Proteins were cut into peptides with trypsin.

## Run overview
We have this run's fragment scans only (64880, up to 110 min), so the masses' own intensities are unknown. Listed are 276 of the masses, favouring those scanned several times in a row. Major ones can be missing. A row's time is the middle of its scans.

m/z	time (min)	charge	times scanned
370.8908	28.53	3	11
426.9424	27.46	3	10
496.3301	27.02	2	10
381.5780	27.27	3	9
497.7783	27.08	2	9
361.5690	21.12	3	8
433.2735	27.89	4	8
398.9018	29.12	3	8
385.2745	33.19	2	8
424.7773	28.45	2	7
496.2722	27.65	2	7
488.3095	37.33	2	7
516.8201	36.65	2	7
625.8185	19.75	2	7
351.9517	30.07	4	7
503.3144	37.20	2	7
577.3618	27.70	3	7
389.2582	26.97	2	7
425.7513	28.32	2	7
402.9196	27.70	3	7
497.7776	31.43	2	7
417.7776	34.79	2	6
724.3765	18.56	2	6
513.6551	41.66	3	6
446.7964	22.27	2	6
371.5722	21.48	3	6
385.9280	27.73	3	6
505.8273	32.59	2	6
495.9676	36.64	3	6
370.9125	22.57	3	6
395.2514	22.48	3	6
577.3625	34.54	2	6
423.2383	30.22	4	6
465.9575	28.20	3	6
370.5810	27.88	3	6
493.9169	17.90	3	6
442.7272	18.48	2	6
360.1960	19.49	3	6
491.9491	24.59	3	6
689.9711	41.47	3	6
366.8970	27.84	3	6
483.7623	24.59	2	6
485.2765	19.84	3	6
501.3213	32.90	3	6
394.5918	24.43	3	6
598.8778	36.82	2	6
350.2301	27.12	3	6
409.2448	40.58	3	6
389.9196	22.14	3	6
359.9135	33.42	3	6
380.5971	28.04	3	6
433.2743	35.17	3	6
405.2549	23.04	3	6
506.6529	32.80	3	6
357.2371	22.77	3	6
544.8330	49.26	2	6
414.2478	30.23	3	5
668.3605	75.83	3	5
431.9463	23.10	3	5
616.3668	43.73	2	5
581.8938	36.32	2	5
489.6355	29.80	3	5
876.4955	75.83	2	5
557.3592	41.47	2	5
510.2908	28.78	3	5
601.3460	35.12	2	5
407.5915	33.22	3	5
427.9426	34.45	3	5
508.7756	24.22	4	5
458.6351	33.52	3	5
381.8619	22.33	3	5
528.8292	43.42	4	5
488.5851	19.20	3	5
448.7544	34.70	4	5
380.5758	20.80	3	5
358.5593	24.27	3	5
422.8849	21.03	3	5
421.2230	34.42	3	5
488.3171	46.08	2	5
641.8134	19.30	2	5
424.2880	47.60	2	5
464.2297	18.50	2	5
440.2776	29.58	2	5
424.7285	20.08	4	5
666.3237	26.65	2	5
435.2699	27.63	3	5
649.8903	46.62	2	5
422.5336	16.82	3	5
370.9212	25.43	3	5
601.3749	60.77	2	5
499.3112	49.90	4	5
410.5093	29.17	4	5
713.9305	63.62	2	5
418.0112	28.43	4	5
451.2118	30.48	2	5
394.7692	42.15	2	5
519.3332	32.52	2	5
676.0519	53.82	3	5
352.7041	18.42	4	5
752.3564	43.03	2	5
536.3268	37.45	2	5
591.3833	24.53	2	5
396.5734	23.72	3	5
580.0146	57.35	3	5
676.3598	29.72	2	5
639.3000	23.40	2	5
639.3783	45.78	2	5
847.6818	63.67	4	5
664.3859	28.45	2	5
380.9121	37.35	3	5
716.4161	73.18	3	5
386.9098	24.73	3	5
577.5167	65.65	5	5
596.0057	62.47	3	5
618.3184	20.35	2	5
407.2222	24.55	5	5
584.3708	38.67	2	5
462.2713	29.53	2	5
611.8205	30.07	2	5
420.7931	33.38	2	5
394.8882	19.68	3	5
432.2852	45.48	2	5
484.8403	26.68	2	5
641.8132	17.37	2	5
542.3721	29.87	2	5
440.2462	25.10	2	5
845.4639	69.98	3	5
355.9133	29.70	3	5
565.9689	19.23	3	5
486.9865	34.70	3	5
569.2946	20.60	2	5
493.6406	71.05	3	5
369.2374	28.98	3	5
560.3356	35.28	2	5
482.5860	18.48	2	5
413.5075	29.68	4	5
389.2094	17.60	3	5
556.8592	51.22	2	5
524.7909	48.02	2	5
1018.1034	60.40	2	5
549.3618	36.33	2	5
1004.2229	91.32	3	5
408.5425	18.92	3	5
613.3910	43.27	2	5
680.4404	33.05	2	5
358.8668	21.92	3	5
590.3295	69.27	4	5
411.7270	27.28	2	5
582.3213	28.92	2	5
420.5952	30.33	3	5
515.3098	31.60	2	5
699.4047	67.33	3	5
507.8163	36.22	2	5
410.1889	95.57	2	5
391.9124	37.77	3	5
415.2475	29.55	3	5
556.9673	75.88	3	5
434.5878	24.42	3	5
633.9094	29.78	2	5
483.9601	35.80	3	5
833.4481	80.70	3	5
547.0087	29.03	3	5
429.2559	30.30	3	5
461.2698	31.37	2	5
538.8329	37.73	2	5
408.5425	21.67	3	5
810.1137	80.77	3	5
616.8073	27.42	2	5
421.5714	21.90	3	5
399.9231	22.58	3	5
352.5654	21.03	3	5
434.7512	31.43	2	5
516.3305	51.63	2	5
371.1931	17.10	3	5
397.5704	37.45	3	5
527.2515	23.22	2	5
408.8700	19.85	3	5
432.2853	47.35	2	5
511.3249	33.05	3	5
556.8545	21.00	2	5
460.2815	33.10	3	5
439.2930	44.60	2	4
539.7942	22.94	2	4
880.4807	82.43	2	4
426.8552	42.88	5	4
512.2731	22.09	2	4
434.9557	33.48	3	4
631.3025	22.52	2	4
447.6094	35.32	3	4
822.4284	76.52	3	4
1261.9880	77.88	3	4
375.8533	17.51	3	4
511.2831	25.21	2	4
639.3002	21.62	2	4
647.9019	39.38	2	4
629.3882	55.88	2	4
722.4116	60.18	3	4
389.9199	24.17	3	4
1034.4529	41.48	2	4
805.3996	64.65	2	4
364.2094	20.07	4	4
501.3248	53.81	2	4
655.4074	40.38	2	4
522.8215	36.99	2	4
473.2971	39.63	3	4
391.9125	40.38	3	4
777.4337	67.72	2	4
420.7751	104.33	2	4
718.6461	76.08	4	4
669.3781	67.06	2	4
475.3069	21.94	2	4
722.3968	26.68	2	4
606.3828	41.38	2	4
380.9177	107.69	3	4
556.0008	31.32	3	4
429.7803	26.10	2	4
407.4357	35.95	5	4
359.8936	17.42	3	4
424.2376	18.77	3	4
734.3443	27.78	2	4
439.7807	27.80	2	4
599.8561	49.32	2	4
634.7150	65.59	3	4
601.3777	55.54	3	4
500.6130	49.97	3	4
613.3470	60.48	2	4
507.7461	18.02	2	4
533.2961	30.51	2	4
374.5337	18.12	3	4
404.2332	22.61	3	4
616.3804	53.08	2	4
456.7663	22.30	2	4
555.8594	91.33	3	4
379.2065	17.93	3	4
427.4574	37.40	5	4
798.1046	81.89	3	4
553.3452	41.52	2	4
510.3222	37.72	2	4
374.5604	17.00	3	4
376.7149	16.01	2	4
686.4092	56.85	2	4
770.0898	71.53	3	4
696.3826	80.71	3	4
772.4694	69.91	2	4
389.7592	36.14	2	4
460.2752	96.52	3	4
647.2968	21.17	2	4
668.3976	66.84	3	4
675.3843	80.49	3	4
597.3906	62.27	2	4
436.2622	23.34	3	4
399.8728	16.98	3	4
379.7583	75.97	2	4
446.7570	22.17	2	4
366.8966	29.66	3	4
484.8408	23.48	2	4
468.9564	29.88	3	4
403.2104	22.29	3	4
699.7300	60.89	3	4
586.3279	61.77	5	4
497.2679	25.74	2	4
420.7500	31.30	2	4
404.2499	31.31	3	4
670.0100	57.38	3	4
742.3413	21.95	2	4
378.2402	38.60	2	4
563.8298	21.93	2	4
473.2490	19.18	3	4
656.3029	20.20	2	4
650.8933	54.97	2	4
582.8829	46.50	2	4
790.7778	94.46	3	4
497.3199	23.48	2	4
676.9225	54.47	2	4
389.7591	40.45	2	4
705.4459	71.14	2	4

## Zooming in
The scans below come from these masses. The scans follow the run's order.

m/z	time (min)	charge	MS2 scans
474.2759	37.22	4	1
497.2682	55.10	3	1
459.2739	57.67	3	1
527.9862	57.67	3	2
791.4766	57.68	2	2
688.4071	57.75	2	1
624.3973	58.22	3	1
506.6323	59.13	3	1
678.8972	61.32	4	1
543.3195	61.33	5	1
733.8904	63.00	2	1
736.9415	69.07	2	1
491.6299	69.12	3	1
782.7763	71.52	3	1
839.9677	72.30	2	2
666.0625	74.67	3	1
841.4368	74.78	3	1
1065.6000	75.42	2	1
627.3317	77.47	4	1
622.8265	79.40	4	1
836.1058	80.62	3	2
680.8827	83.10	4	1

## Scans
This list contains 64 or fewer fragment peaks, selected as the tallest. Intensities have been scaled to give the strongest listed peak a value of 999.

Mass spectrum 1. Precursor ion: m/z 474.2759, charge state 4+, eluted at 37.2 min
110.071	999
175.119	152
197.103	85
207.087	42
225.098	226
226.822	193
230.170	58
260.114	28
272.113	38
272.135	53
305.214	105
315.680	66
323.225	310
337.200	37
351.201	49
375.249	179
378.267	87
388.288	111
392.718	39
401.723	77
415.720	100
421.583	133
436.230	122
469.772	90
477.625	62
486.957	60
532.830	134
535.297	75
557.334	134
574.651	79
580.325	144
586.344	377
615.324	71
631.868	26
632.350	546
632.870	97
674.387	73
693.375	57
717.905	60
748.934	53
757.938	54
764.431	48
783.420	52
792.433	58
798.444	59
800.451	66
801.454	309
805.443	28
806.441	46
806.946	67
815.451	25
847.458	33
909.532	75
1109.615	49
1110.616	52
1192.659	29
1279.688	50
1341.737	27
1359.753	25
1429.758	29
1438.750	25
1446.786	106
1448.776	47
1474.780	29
Ion assignments: 175.119: y1, 436.230: y3, 535.297: y4, 632.350: y5, 532.830: y6++, 632.870: y8++, 315.680: b3++, 351.201: b4++, 415.720: b5++, 631.868: b6++, 421.583: b6+++, 486.957: b8+++, 272.135: y2-NH3, 615.324: y5-NH3, 674.387: y9-H2O++, 717.905: y10-H2O++, 469.772: parent-H2O++++, 110.071: immonium H, 305.214: intact tag
Candidate: [TMTpro]-HSTAEK[TMTpro]PVFNR
Estimated confidence: very high

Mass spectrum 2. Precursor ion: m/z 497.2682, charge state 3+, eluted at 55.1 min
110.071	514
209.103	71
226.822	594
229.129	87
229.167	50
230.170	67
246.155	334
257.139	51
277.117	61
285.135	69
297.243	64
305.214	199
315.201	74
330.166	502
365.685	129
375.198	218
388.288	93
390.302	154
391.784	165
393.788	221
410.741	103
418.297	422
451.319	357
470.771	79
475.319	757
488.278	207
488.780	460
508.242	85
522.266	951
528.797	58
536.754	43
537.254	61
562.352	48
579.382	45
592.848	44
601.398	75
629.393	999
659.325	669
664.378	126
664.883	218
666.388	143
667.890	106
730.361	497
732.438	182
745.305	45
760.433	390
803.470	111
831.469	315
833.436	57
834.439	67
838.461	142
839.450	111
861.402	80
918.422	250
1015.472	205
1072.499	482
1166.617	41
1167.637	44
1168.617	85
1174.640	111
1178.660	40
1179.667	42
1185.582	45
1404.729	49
Ion assignments: 246.155: y2, 375.198: y3, 522.266: y4, 659.325: y5, 330.166: y5++, 730.361: y6, 365.685: y6++, 861.402: y7, 918.422: y8, 1015.472: y9, 508.242: y9++, 1072.499: y10, 536.754: y10++, 418.297: b1, 475.319: b2, 629.393: b4, 760.433: b5, 831.469: b6, 229.129: y2-NH3, 390.302: a1, 601.398: a4, 732.438: a5, 803.470: a6, 209.103: AH internal, 257.139: HF-CO internal, 277.117: FE internal, 285.135: HF internal, 110.071: immonium H, 305.214: intact tag
Candidate: [TMTpro]-IGPGMAHFEAR
Estimated confidence: very high

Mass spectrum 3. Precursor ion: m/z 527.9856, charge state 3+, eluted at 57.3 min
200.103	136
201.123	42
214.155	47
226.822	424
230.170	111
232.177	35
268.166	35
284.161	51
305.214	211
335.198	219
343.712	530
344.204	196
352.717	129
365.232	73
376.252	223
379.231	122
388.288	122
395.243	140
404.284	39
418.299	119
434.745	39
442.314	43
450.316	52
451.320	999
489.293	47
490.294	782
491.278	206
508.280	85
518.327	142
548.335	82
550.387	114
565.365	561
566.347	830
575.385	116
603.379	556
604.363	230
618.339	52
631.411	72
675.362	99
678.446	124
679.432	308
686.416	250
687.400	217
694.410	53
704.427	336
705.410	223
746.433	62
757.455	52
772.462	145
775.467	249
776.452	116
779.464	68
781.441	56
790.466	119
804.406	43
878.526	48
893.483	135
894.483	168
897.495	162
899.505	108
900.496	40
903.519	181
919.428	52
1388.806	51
Ion assignments: 451.320: y1, 566.347: y2, 679.432: y3, 878.526: y5, 376.252: b1, 490.294: b2, 603.379: b3, 704.427: b4, 775.467: b5, 903.519: b6, 548.335: y2-H2O, 790.466: y4-NH3, 686.416: b4-H2O, 687.400: b4-NH3, 757.455: b5-H2O, 575.385: a3, 200.103: AQ internal, 305.214: intact tag
Candidate: [TMTpro]-ANLTAQIN[Deamidated]K[TMTpro]
Estimated confidence: very high

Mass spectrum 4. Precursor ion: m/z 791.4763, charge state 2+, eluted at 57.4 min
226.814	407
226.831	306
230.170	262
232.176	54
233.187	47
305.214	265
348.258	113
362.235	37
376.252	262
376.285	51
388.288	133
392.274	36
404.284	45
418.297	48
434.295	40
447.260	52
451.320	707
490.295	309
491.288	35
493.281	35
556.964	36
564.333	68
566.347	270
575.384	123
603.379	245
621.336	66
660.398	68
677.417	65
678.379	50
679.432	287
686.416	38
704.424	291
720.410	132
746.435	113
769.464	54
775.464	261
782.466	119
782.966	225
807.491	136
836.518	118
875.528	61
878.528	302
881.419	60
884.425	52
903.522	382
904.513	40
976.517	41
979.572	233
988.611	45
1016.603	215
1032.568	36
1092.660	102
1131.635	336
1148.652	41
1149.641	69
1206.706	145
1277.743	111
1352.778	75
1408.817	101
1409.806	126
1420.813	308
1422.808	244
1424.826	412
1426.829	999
The same neutral mass as scan 3, in a different charge state and at about the same time. Recurring here: scan 3's b3, b4, b5, b6, y1, y2, y3 and y5.
Ion assignments: 451.320: y1, 566.347: y2, 679.432: y3, 807.491: y4, 878.528: y5, 979.572: y6, 1092.660: y7, 1206.706: y8, 376.252: b1, 490.295: b2, 603.379: b3, 704.424: b4, 775.464: b5, 903.522: b6, 1016.603: b7, 1131.635: b8, 434.295: y1-NH3, 686.416: b4-H2O, 348.258: a1, 575.384: a3, 875.528: a6, 988.611: a7, 782.466: parent-H2O++, 782.966: parent-NH3++, 305.214: intact tag
Candidate: [TMTpro]-ANLTAQIN[Deamidated]K[TMTpro]
Estimated confidence: very high

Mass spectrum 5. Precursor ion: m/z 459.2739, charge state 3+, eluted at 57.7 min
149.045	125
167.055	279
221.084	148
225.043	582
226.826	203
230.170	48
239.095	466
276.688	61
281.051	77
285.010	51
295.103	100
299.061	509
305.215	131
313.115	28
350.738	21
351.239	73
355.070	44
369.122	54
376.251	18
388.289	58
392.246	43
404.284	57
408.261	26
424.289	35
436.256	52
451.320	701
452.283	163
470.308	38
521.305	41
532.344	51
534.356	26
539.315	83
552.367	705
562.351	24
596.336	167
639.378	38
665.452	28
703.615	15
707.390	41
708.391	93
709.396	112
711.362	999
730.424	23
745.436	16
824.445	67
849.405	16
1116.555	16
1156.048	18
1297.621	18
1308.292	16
Ion assignments: 451.320: y1, 552.367: y2, 276.688: y2++, 665.452: y3, 452.283: b1, 539.315: b2, 596.336: b3, 711.362: b4, 824.445: b5, 534.356: y2-H2O, 521.305: b2-H2O, 424.289: a1, 305.215: intact tag
Candidate: [TMTpro]-FSGDITK[TMTpro]
Estimated confidence: very high

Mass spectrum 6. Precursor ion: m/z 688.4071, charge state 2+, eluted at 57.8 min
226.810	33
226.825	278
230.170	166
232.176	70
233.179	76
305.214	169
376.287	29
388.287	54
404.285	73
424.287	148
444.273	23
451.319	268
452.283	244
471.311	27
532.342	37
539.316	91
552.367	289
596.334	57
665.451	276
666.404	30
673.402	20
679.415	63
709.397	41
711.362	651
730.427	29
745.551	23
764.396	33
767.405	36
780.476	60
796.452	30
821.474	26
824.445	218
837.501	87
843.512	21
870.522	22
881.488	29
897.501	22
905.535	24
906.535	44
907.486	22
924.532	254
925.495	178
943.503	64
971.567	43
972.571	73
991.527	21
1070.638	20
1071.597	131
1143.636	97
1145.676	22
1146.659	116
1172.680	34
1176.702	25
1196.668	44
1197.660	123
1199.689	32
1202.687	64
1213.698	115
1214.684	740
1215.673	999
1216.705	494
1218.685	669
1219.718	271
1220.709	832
The same neutral mass as scan 5, in a different charge state and at about the same time. Recurring here: scan 5's b1, b2, b3, b4, b5, y1, y2 and y3.
Ion assignments: 451.319: y1, 552.367: y2, 665.451: y3, 780.476: y4, 837.501: y5, 924.532: y6, 452.283: b1, 539.316: b2, 596.334: b3, 711.362: b4, 824.445: b5, 925.495: b6, 907.486: b6-H2O, 424.287: a1, 796.452: a5, 897.501: a6, 305.214: intact tag
Candidate: [TMTpro]-FSGDITK[TMTpro]
Estimated confidence: very high

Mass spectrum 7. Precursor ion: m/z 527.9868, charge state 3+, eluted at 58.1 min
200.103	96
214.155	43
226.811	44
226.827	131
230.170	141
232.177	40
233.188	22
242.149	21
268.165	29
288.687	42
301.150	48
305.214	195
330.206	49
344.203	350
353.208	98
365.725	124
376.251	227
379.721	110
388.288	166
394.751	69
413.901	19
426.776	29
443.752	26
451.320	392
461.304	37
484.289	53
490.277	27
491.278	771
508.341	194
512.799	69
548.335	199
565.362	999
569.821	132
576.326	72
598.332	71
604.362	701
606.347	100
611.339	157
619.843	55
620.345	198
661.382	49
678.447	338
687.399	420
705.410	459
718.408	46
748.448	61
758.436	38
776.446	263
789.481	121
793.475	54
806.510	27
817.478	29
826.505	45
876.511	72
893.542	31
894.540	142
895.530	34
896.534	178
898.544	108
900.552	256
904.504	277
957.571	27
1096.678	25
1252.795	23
Ion assignments: 451.320: y1, 565.362: y2, 678.447: y3, 806.510: y4, 376.251: b1, 491.278: b2, 604.362: b3, 705.410: b4, 776.446: b5, 904.504: b6, 548.335: y2-NH3, 789.481: y4-NH3, 687.399: b4-H2O, 758.436: b5-H2O, 748.448: a5, 876.511: a6, 200.103: AQ internal, 214.155: QI-CO internal, 242.149: QI internal, 301.150: TAQ internal, 305.214: intact tag
Candidate: [TMTpro]-AN[Deamidated]LTAQINK[TMTpro]
Estimated confidence: very high

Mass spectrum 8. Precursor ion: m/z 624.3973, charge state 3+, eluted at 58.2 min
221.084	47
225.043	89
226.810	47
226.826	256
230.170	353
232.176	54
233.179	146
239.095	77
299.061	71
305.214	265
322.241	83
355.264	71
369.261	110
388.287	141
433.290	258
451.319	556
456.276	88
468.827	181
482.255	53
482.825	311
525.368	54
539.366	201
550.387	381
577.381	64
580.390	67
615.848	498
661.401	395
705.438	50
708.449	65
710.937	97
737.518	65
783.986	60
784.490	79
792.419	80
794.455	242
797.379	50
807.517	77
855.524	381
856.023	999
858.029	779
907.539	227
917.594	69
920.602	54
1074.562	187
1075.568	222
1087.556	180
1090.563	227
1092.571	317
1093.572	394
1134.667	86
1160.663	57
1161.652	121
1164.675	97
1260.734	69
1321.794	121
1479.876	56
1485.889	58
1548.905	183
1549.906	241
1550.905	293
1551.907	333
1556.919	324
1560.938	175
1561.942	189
Ion assignments: 451.319: y1, 550.387: y2, 794.455: y4, 907.539: y5, 1134.667: y7, 737.518: b1, 369.261: b1++, 433.290: b2++, 482.825: b3++, 539.366: b4++, 1321.794: b6, 661.401: b6++, 710.937: b7++, 305.214: intact tag
Candidate: [TMTpro]-K[TMTpro]QVLEDVK[TMTpro]
Estimated confidence: very high

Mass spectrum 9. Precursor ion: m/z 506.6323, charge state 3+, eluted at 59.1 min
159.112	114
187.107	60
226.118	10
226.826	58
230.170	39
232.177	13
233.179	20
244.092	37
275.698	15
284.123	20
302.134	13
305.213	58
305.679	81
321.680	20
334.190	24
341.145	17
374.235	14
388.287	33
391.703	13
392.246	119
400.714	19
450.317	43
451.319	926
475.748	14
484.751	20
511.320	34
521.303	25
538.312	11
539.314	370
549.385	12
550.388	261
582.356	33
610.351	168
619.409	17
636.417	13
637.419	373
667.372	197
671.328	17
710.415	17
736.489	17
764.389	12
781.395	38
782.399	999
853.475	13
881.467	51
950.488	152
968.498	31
Ion assignments: 451.319: y1, 550.388: y2, 275.698: y2++, 637.419: y3, 736.489: y4, 392.246: b1, 539.314: b2, 610.351: b3, 667.372: b4, 782.399: b5, 881.467: b6, 968.498: b7, 619.409: y3-H2O, 521.303: b2-H2O, 764.389: b5-H2O, 950.488: b7-H2O, 511.320: a2, 582.356: a3, 853.475: a6, 159.112: VS-CO internal, 187.107: VS internal, 244.092: AGD internal, 284.123: DVS-H2O internal, 302.134: DVS internal, 305.213: intact tag
Candidate: [TMTpro]-SFAGDVSVK[TMTpro]
Estimated confidence: very high

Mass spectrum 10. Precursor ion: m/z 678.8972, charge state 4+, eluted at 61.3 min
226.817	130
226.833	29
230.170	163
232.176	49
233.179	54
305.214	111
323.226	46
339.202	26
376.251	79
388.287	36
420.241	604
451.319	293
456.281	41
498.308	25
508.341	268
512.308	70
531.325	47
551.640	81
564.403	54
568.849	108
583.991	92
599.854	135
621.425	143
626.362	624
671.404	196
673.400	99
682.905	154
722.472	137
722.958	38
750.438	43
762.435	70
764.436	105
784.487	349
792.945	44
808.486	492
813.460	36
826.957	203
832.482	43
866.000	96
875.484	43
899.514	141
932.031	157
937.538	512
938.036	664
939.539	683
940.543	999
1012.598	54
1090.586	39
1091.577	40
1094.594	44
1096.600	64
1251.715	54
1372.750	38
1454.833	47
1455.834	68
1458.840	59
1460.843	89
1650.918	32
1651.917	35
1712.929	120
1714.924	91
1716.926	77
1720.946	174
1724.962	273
Ion assignments: 451.319: y1, 564.403: y2, 621.425: y3, 722.472: y4, 376.251: b1, 531.325: b7++, 599.854: b8++, 762.435: b11++, 826.957: b12++, 551.640: b12+++, 875.484: b13++, 583.991: b13+++, 932.031: b14++, 305.214: intact tag
Candidate: [TMTpro]-APGIVYRHPVEEPLQTGIK[TMTpro]
Estimated confidence: very high
Another precursor seems to contribute: [TMTpro]-DGNK[TMTpro]LDLYGK[TMTpro], 3+, precursor 679.07. Ions: 508.341: y2, 671.404: y3, 784.487: y4, 899.514: y5, 1012.598: y6, 1251.715: b6

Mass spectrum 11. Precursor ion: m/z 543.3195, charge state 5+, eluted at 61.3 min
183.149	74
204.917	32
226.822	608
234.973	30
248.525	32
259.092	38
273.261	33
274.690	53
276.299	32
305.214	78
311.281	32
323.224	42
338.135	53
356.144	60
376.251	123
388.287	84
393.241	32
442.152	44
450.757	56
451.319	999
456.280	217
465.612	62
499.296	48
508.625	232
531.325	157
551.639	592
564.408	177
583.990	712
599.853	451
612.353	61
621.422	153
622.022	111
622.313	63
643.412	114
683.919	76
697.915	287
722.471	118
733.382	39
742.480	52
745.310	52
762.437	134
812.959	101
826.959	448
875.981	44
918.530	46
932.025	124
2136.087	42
The same neutral mass as scan 10, at another charge and at about the same time. The peaks in common include scan 10's b12++, b12+++, b13+++, b14++, y1, y2, y3 and y4.
Ion assignments: 451.319: y1, 564.408: y2, 621.422: y3, 722.471: y4, 376.251: b1, 643.412: b4, 742.480: b5, 531.325: b7++, 599.853: b8++, 697.915: b10++, 465.612: b10+++, 762.437: b11++, 508.625: b11+++, 826.959: b12++, 551.639: b12+++, 583.990: b13+++, 932.025: b14++, 259.092: EE internal, 338.135: EEP-H2O internal, 356.144: EEP internal, 305.214: intact tag
Candidate: [TMTpro]-APGIVYRHPVEEPLQTGIK[TMTpro]
Estimated confidence: very high

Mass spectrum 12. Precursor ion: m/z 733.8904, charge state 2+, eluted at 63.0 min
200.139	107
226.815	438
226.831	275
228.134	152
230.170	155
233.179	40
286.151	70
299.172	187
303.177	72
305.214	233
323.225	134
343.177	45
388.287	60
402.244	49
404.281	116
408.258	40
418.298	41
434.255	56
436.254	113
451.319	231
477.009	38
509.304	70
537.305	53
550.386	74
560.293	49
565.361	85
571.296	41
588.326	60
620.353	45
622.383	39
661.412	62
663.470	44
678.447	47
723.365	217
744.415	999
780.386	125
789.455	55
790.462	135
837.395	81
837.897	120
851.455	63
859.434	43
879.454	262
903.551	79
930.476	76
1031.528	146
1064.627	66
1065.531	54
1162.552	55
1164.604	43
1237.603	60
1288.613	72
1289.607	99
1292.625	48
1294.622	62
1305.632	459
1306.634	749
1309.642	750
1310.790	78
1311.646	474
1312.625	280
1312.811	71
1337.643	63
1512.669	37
Ion assignments: 303.177: y3, 402.244: y4, 588.326: y5, 744.415: y7, 859.434: y8, 930.476: y9, 1031.528: y10, 436.254: b1, 537.305: b2, 723.365: b4, 780.386: b5, 879.454: b6, 1065.531: b7, 1164.604: b8, 286.151: y3-NH3, 571.296: y5-NH3, 408.258: a1, 509.304: a2, 851.455: a6, 228.134: VGA internal, 343.177: GVW internal, 305.214: intact tag
Candidate: [TMTpro]-MTADGVWVGAR
Estimated confidence: very high
Another precursor seems to contribute: [TMTpro]-VGSLEINK[TMTpro], 2+, precursor 734.45. Ions: 451.319: y1, 565.361: y2, 678.447: y3, 790.462: b5, 903.551: b6, 1064.627: y7

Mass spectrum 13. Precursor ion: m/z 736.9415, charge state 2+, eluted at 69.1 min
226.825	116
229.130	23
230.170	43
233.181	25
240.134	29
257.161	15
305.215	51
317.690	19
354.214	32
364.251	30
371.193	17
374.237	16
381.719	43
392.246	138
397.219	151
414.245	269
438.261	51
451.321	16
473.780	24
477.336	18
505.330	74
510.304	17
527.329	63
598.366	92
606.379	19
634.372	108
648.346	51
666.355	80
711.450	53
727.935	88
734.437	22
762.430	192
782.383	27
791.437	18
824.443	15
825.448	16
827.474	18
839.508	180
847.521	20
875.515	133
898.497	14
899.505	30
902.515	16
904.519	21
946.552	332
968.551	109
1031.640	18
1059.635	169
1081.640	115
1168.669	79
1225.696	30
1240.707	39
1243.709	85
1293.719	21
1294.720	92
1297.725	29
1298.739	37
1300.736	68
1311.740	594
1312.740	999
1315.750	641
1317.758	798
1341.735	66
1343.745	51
Ion assignments: 414.245: y4, 527.329: y5, 598.366: y6, 711.450: y7, 839.508: y8, 968.551: y9, 1081.640: y10, 392.246: b1, 505.330: b2, 634.372: b3, 762.430: b4, 875.515: b5, 946.552: b6, 1059.635: b7, 229.130: y2-NH3, 397.219: y4-NH3, 510.304: y5-NH3, 364.251: a1, 477.336: a2, 606.379: a3, 734.437: a4, 847.521: a5, 1031.640: a7, 727.935: parent-H2O++, 240.134: PAA internal, 371.193: LEQ internal, 305.215: intact tag
Candidate: [TMTpro]-SLEQLAIPAAR
Estimated confidence: very high

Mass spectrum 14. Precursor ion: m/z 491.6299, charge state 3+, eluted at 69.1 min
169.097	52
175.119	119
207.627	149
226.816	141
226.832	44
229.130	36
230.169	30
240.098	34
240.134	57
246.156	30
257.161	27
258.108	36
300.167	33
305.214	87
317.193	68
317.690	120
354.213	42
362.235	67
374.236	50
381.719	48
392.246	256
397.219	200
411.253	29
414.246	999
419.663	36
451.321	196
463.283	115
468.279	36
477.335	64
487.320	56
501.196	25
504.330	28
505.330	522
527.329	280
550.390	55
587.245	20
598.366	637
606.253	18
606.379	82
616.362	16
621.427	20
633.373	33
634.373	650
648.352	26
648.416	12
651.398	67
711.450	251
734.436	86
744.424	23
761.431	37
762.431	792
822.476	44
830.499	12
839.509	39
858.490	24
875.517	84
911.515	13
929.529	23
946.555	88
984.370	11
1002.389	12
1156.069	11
Same neutral mass as scan 13, in a different charge state and at about the same time. Shared peaks include scan 13's b4, b5, b6, y4, y5, y6, y7 and y8.
Ion assignments: 175.119: y1, 246.156: y2, 317.193: y3, 414.246: y4, 207.627: y4++, 527.329: y5, 598.366: y6, 711.450: y7, 839.509: y8, 392.246: b1, 505.330: b2, 634.373: b3, 762.431: b4, 875.517: b5, 946.555: b6, 229.130: y2-NH3, 300.167: y3-NH3, 397.219: y4-NH3, 822.476: y8-NH3, 487.320: b2-H2O, 616.362: b3-H2O, 744.424: b4-H2O, 858.490: b5-NH3, 929.529: b6-NH3, 477.335: a2, 606.379: a3, 734.436: a4, 169.097: PA internal, 240.098: EQ-H2O internal, 240.134: PAA internal, 258.108: EQ internal, 305.214: intact tag
Candidate: [TMTpro]-SLEQLAIPAAR
Estimated confidence: very high

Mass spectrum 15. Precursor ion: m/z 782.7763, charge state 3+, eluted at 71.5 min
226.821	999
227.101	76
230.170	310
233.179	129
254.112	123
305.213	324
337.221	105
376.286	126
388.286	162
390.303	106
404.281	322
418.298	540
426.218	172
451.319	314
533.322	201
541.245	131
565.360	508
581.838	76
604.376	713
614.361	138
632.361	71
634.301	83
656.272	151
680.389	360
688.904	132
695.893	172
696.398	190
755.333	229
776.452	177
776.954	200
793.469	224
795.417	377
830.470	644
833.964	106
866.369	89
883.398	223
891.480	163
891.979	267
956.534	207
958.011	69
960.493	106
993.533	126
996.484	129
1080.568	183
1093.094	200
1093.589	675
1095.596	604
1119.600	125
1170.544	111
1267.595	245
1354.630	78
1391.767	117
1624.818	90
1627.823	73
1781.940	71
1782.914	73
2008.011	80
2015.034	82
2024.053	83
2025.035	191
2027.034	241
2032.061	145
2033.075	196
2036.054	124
Ion assignments: 451.319: y1, 565.360: y2, 793.469: y4, 956.534: y5, 1119.600: y6, 776.452: y7++, 404.281: b1, 533.322: b2, 680.389: b3, 795.417: b4, 614.361: b5++, 695.893: b6++, 833.964: b8++, 1781.940: b9, 891.480: b9++, 376.286: a1, 305.213: intact tag, 696.398: b6++ isotope, 776.954: y7++ isotope, 891.979: b9++ isotope
Candidate: [TMTpro]-VEFDK[TMTpro]YYLDNK[TMTpro]
Estimated confidence: very high
Another precursor seems to contribute: [TMTpro]-IWPEYSPSSLQVDDNHR, 3+, precursor 783.06. Ions: 426.218: y3, 541.245: y4, 604.376: b2, 656.272: y5, 830.470: b4, 883.398: y7, 993.533: b5, 996.484: y8, 1080.568: b6, 1170.544: y10, 1267.595: y11, 1354.630: y12

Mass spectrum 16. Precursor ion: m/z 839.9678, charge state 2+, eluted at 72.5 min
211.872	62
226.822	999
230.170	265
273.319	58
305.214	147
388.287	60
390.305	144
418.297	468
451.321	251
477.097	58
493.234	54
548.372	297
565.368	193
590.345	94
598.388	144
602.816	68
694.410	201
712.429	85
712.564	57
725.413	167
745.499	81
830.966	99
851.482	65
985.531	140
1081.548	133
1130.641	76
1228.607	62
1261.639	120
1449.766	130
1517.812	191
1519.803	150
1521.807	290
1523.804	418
Ion assignments: 451.321: y1, 598.388: y2, 712.429: y3, 985.531: y6, 1261.639: y8, 418.297: b1, 565.368: b2, 694.410: b3, 1081.548: b7, 1228.607: b8, 390.305: a1, 830.966: parent-H2O++, 305.214: intact tag
Candidate: [TMTpro]-LFEGSENFK[TMTpro]
Estimated confidence: very high

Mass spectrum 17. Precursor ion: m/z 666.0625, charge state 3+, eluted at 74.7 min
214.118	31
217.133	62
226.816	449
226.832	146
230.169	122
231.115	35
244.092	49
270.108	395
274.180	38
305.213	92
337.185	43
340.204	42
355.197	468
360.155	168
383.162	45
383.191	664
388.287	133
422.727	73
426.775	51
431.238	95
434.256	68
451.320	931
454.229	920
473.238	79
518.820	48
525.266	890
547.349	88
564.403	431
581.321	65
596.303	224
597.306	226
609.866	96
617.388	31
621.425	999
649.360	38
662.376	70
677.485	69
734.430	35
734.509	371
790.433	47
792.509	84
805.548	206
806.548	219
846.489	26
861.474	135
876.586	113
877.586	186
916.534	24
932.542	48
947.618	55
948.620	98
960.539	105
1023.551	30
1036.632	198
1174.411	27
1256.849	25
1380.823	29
Ion assignments: 451.320: y1, 564.403: y2, 677.485: y3, 792.509: y4, 1036.632: y6, 518.820: y6++, 547.349: b2, 274.180: b2++, 662.376: b3, 790.433: b4, 861.474: b5, 431.238: b5++, 960.539: b6, 422.727: b5-NH3++, 932.542: a6, 360.155: PFD internal, 473.238: PFDL internal, 305.213: intact tag
Candidate: NK[TMTpro]DQAVPFDLIK[TMTpro]
Estimated confidence: very high

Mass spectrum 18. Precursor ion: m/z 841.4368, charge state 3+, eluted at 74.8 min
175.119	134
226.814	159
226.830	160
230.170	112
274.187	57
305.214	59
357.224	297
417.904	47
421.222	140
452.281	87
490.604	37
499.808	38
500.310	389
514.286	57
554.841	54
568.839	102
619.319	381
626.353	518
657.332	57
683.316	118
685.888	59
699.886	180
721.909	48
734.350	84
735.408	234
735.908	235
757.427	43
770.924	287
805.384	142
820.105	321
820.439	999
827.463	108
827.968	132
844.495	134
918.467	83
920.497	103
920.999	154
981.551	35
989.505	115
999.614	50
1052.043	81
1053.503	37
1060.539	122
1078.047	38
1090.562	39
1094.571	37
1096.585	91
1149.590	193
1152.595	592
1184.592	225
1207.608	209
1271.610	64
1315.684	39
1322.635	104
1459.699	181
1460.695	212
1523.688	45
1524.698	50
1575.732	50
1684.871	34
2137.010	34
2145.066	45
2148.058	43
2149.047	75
Ion assignments: 175.119: y1, 274.187: y2, 421.222: y3, 683.316: y5, 1053.503: y9, 1271.610: y11, 1523.688: y13, 452.281: b1, 999.614: b3, 500.310: b3++, 568.839: b4++, 626.353: b5++, 699.886: b6++, 735.408: b7++, 770.924: b8++, 827.463: b9++, 920.497: b11++, 357.224: y3-CH4SO, 619.319: y5-CH4SO, 734.350: y6-CH4SO, 805.384: y7-CH4SO, 918.467: y8-CH4SO, 989.505: y9-CH4SO, 1060.539: y10-CH4SO, 1207.608: y11-CH4SO, 1322.635: y12-CH4SO, 1459.699: y13-CH4SO, 820.105: parent-CH4SO+++, 305.214: intact tag, 735.908: b7++ isotope, 827.968: b9++ isotope, 920.999: b11++ isotope, 1460.695: y13-CH4SO isotope, 1524.698: y13 isotope
Candidate: [TMTpro]-FK[TMTpro]DHDFAAIADFDM[Oxidation]VR
Estimated confidence: very high

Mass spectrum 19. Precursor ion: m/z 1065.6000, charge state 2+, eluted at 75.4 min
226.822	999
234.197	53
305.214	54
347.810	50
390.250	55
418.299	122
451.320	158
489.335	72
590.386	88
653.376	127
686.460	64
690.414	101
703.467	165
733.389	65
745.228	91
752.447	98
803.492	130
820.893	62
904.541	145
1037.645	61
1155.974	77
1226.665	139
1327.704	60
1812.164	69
Ion assignments: 451.320: y1, 653.376: y3, 752.447: y4, 1226.665: y8, 1327.704: y9, 690.414: b4, 803.492: b5, 904.541: b6, 305.214: intact tag
Candidate: [TMTpro]-QSGLLTPTFEVSDK[TMTpro]
Estimated confidence: high

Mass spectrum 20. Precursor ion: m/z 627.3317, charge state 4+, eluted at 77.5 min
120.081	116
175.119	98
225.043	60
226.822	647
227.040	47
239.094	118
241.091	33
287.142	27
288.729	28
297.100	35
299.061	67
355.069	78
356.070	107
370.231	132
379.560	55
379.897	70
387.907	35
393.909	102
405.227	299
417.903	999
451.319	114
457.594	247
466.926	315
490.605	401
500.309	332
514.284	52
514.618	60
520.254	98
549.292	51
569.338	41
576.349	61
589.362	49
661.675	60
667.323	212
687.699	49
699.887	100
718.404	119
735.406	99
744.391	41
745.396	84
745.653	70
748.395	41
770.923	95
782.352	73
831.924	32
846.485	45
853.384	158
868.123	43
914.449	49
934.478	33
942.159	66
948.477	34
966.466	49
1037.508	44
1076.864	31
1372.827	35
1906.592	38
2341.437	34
Against scan 18, the neutral mass is about 15.99 Da lighter. Recurring here: scan 18's b3++, b6++, b7++, b8++ and y1. Moved by the same mass: that scan's y3 to 405.227, y5 to 667.323, y9 to 1037.508.
Ion assignments: 175.119: y1, 405.227: y3, 520.254: y4, 667.323: y5, 782.352: y6, 853.384: y7, 966.466: y8, 1037.508: y9, 500.309: b3++, 379.560: b4+++, 417.903: b5+++, 699.887: b6++, 466.926: b6+++, 735.406: b7++, 490.605: b7+++, 770.923: b8++, 514.284: b8+++, 120.081: immonium F, 379.897: b4+++ isotope, 514.618: b8+++ isotope
Candidate: [TMTpro]-FK[TMTpro]DHDFAAIADFDMVR
Estimated confidence: very high

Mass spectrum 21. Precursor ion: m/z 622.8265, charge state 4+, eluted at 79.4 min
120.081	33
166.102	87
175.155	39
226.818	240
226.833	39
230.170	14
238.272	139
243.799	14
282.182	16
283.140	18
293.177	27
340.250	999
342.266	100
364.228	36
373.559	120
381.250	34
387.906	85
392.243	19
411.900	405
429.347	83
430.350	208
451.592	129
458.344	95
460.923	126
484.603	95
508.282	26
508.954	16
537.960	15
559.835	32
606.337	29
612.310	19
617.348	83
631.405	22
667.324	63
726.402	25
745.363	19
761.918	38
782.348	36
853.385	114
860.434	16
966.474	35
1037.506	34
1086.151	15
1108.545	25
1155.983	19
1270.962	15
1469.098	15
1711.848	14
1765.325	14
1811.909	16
Compared with scan 20, the neutral mass is about 18.02 Da lighter. The peaks in common include scan 20's y5, y6, y7, y8 and y9. Moved by the same mass, divided by the ion's charge: that scan's b4+++ to 373.559, b5+++ to 411.900, b6+++ to 460.923, b7++ to 726.402, b7+++ to 484.603.
Ion assignments: 667.324: y5, 782.348: y6, 853.385: y7, 966.474: y8, 1037.506: y9, 1108.545: y10, 559.835: b4++, 373.559: b4+++, 617.348: b5++, 411.900: b5+++, 460.923: b6+++, 726.402: b7++, 484.603: b7+++, 761.918: b8++, 508.282: b8+++, 120.081: immonium F
Candidate: [TMTpro]-FK[TMTpro]D[Dehydrated]HDFAAIADFDMVR
Estimated confidence: moderate
Alternative assignments: [TMTpro]-FK[TMTpro]DHD[Dehydrated]FAAIADFDMVR [very low]
The site of the modification is ambiguous.

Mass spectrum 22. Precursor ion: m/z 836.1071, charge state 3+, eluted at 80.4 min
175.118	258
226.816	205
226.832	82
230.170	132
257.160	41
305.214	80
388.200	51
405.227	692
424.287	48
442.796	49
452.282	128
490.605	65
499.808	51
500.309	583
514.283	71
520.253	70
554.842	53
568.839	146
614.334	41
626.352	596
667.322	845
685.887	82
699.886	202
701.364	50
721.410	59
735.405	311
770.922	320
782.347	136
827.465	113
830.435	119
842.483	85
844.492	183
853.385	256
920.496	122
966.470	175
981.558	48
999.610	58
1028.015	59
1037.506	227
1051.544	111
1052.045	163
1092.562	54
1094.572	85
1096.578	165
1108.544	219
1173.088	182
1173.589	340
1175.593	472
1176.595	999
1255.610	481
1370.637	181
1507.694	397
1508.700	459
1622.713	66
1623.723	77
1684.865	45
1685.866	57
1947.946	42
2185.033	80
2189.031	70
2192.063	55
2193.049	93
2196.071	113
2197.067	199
Same neutral mass as scan 20, at another charge, but 3 min later. The peaks in common include that scan's y1, y3, y4, y5, y6, y7, y8 and y9.
Ion assignments: 175.118: y1, 405.227: y3, 520.253: y4, 667.322: y5, 782.347: y6, 853.385: y7, 966.470: y8, 1037.506: y9, 1108.544: y10, 1255.610: y11, 1370.637: y12, 1507.694: y13, 1622.713: y14, 1028.015: y15++, 452.282: b1, 442.796: b2++, 999.610: b3, 500.309: b3++, 568.839: b4++, 626.352: b5++, 699.886: b6++, 735.405: b7++, 770.922: b8++, 827.465: b9++, 920.496: b11++, 1051.544: b13++, 257.160: y2-NH3, 388.200: y3-NH3, 424.287: a1, 830.435: parent-NH3+++, 305.214: intact tag, 1052.045: b13++ isotope, 1508.700: y13 isotope, 1623.723: y14 isotope
Candidate: [TMTpro]-FK[TMTpro]DHDFAAIADFDMVR
Estimated confidence: very high

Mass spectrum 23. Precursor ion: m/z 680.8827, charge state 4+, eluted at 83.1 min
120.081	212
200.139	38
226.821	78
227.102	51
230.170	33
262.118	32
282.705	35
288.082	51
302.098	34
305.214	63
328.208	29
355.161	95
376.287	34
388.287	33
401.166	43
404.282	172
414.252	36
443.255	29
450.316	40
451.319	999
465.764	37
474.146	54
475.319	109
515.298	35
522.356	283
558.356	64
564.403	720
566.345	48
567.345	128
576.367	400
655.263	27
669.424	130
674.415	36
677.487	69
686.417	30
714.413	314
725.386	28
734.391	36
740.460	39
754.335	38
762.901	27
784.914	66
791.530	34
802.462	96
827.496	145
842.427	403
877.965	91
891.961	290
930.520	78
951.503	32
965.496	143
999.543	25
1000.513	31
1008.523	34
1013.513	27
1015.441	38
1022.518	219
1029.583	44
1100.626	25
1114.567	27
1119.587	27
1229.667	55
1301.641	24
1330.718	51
Ion assignments: 451.319: y1, 564.403: y2, 282.705: y2++, 677.487: y3, 791.530: y4, 404.282: b1, 475.319: b2, 576.367: b3, 802.462: b5, 930.520: b6, 1029.583: b7, 1100.626: b8, 1229.667: b9, 1330.718: b10, 734.391: b11++, 784.914: b12++, 842.427: b13++, 891.961: b14++, 965.496: b15++, 1022.518: b16++, 558.356: b3-H2O, 725.386: b11-H2O++, 1013.513: b16-H2O++, 376.287: a1, 227.102: PE internal, 262.118: FN internal, 355.161: PEQ internal, 120.081: immonium F, 305.214: intact tag
Candidate: [TMTpro]-VATPEQVAETHTDVFNILK[TMTpro]
Estimated confidence: very high
Another precursor seems to contribute: [TMTpro]-VYFIGDDADAFAK[TMTpro], 3+, precursor 680.70. Ions: 522.356: y2, 567.345: b2, 669.424: y3, 714.413: b3, 740.460: y4, 827.496: b4, 999.543: b6, 1114.567: b7

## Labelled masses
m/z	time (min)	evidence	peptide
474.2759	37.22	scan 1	[TMTpro]-HSTAEK[TMTpro]PVFNR
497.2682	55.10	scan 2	[TMTpro]-IGPGMAHFEAR
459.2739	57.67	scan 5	[TMTpro]-FSGDITK[TMTpro]
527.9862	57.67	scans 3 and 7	[TMTpro]-AN[Deamidated]LTAQINK[TMTpro]
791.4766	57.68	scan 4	[TMTpro]-ANLTAQIN[Deamidated]K[TMTpro]
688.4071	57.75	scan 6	[TMTpro]-FSGDITK[TMTpro]
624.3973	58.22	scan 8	[TMTpro]-K[TMTpro]QVLEDVK[TMTpro]
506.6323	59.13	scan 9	[TMTpro]-SFAGDVSVK[TMTpro]
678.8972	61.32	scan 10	[TMTpro]-APGIVYRHPVEEPLQTGIK[TMTpro]
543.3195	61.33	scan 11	[TMTpro]-APGIVYRHPVEEPLQTGIK[TMTpro]
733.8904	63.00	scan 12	[TMTpro]-MTADGVWVGAR
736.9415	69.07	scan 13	[TMTpro]-SLEQLAIPAAR
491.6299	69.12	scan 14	[TMTpro]-SLEQLAIPAAR
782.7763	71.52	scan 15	[TMTpro]-VEFDK[TMTpro]YYLDNK[TMTpro]
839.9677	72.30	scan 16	[TMTpro]-LFEGSENFK[TMTpro]
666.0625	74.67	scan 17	NK[TMTpro]DQAVPFDLIK[TMTpro]
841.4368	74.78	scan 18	[TMTpro]-FK[TMTpro]DHDFAAIADFDM[Oxidation]VR
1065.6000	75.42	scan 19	[TMTpro]-QSGLLTPTFEVSDK[TMTpro]
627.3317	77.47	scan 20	[TMTpro]-FK[TMTpro]DHDFAAIADFDMVR
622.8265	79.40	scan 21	[TMTpro]-FK[TMTpro]D[Dehydrated]HDFAAIADFDMVR (site uncertain)
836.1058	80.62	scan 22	[TMTpro]-FK[TMTpro]DHDFAAIADFDMVR
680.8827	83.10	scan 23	[TMTpro]-VATPEQVAETHTDVFNILK[TMTpro]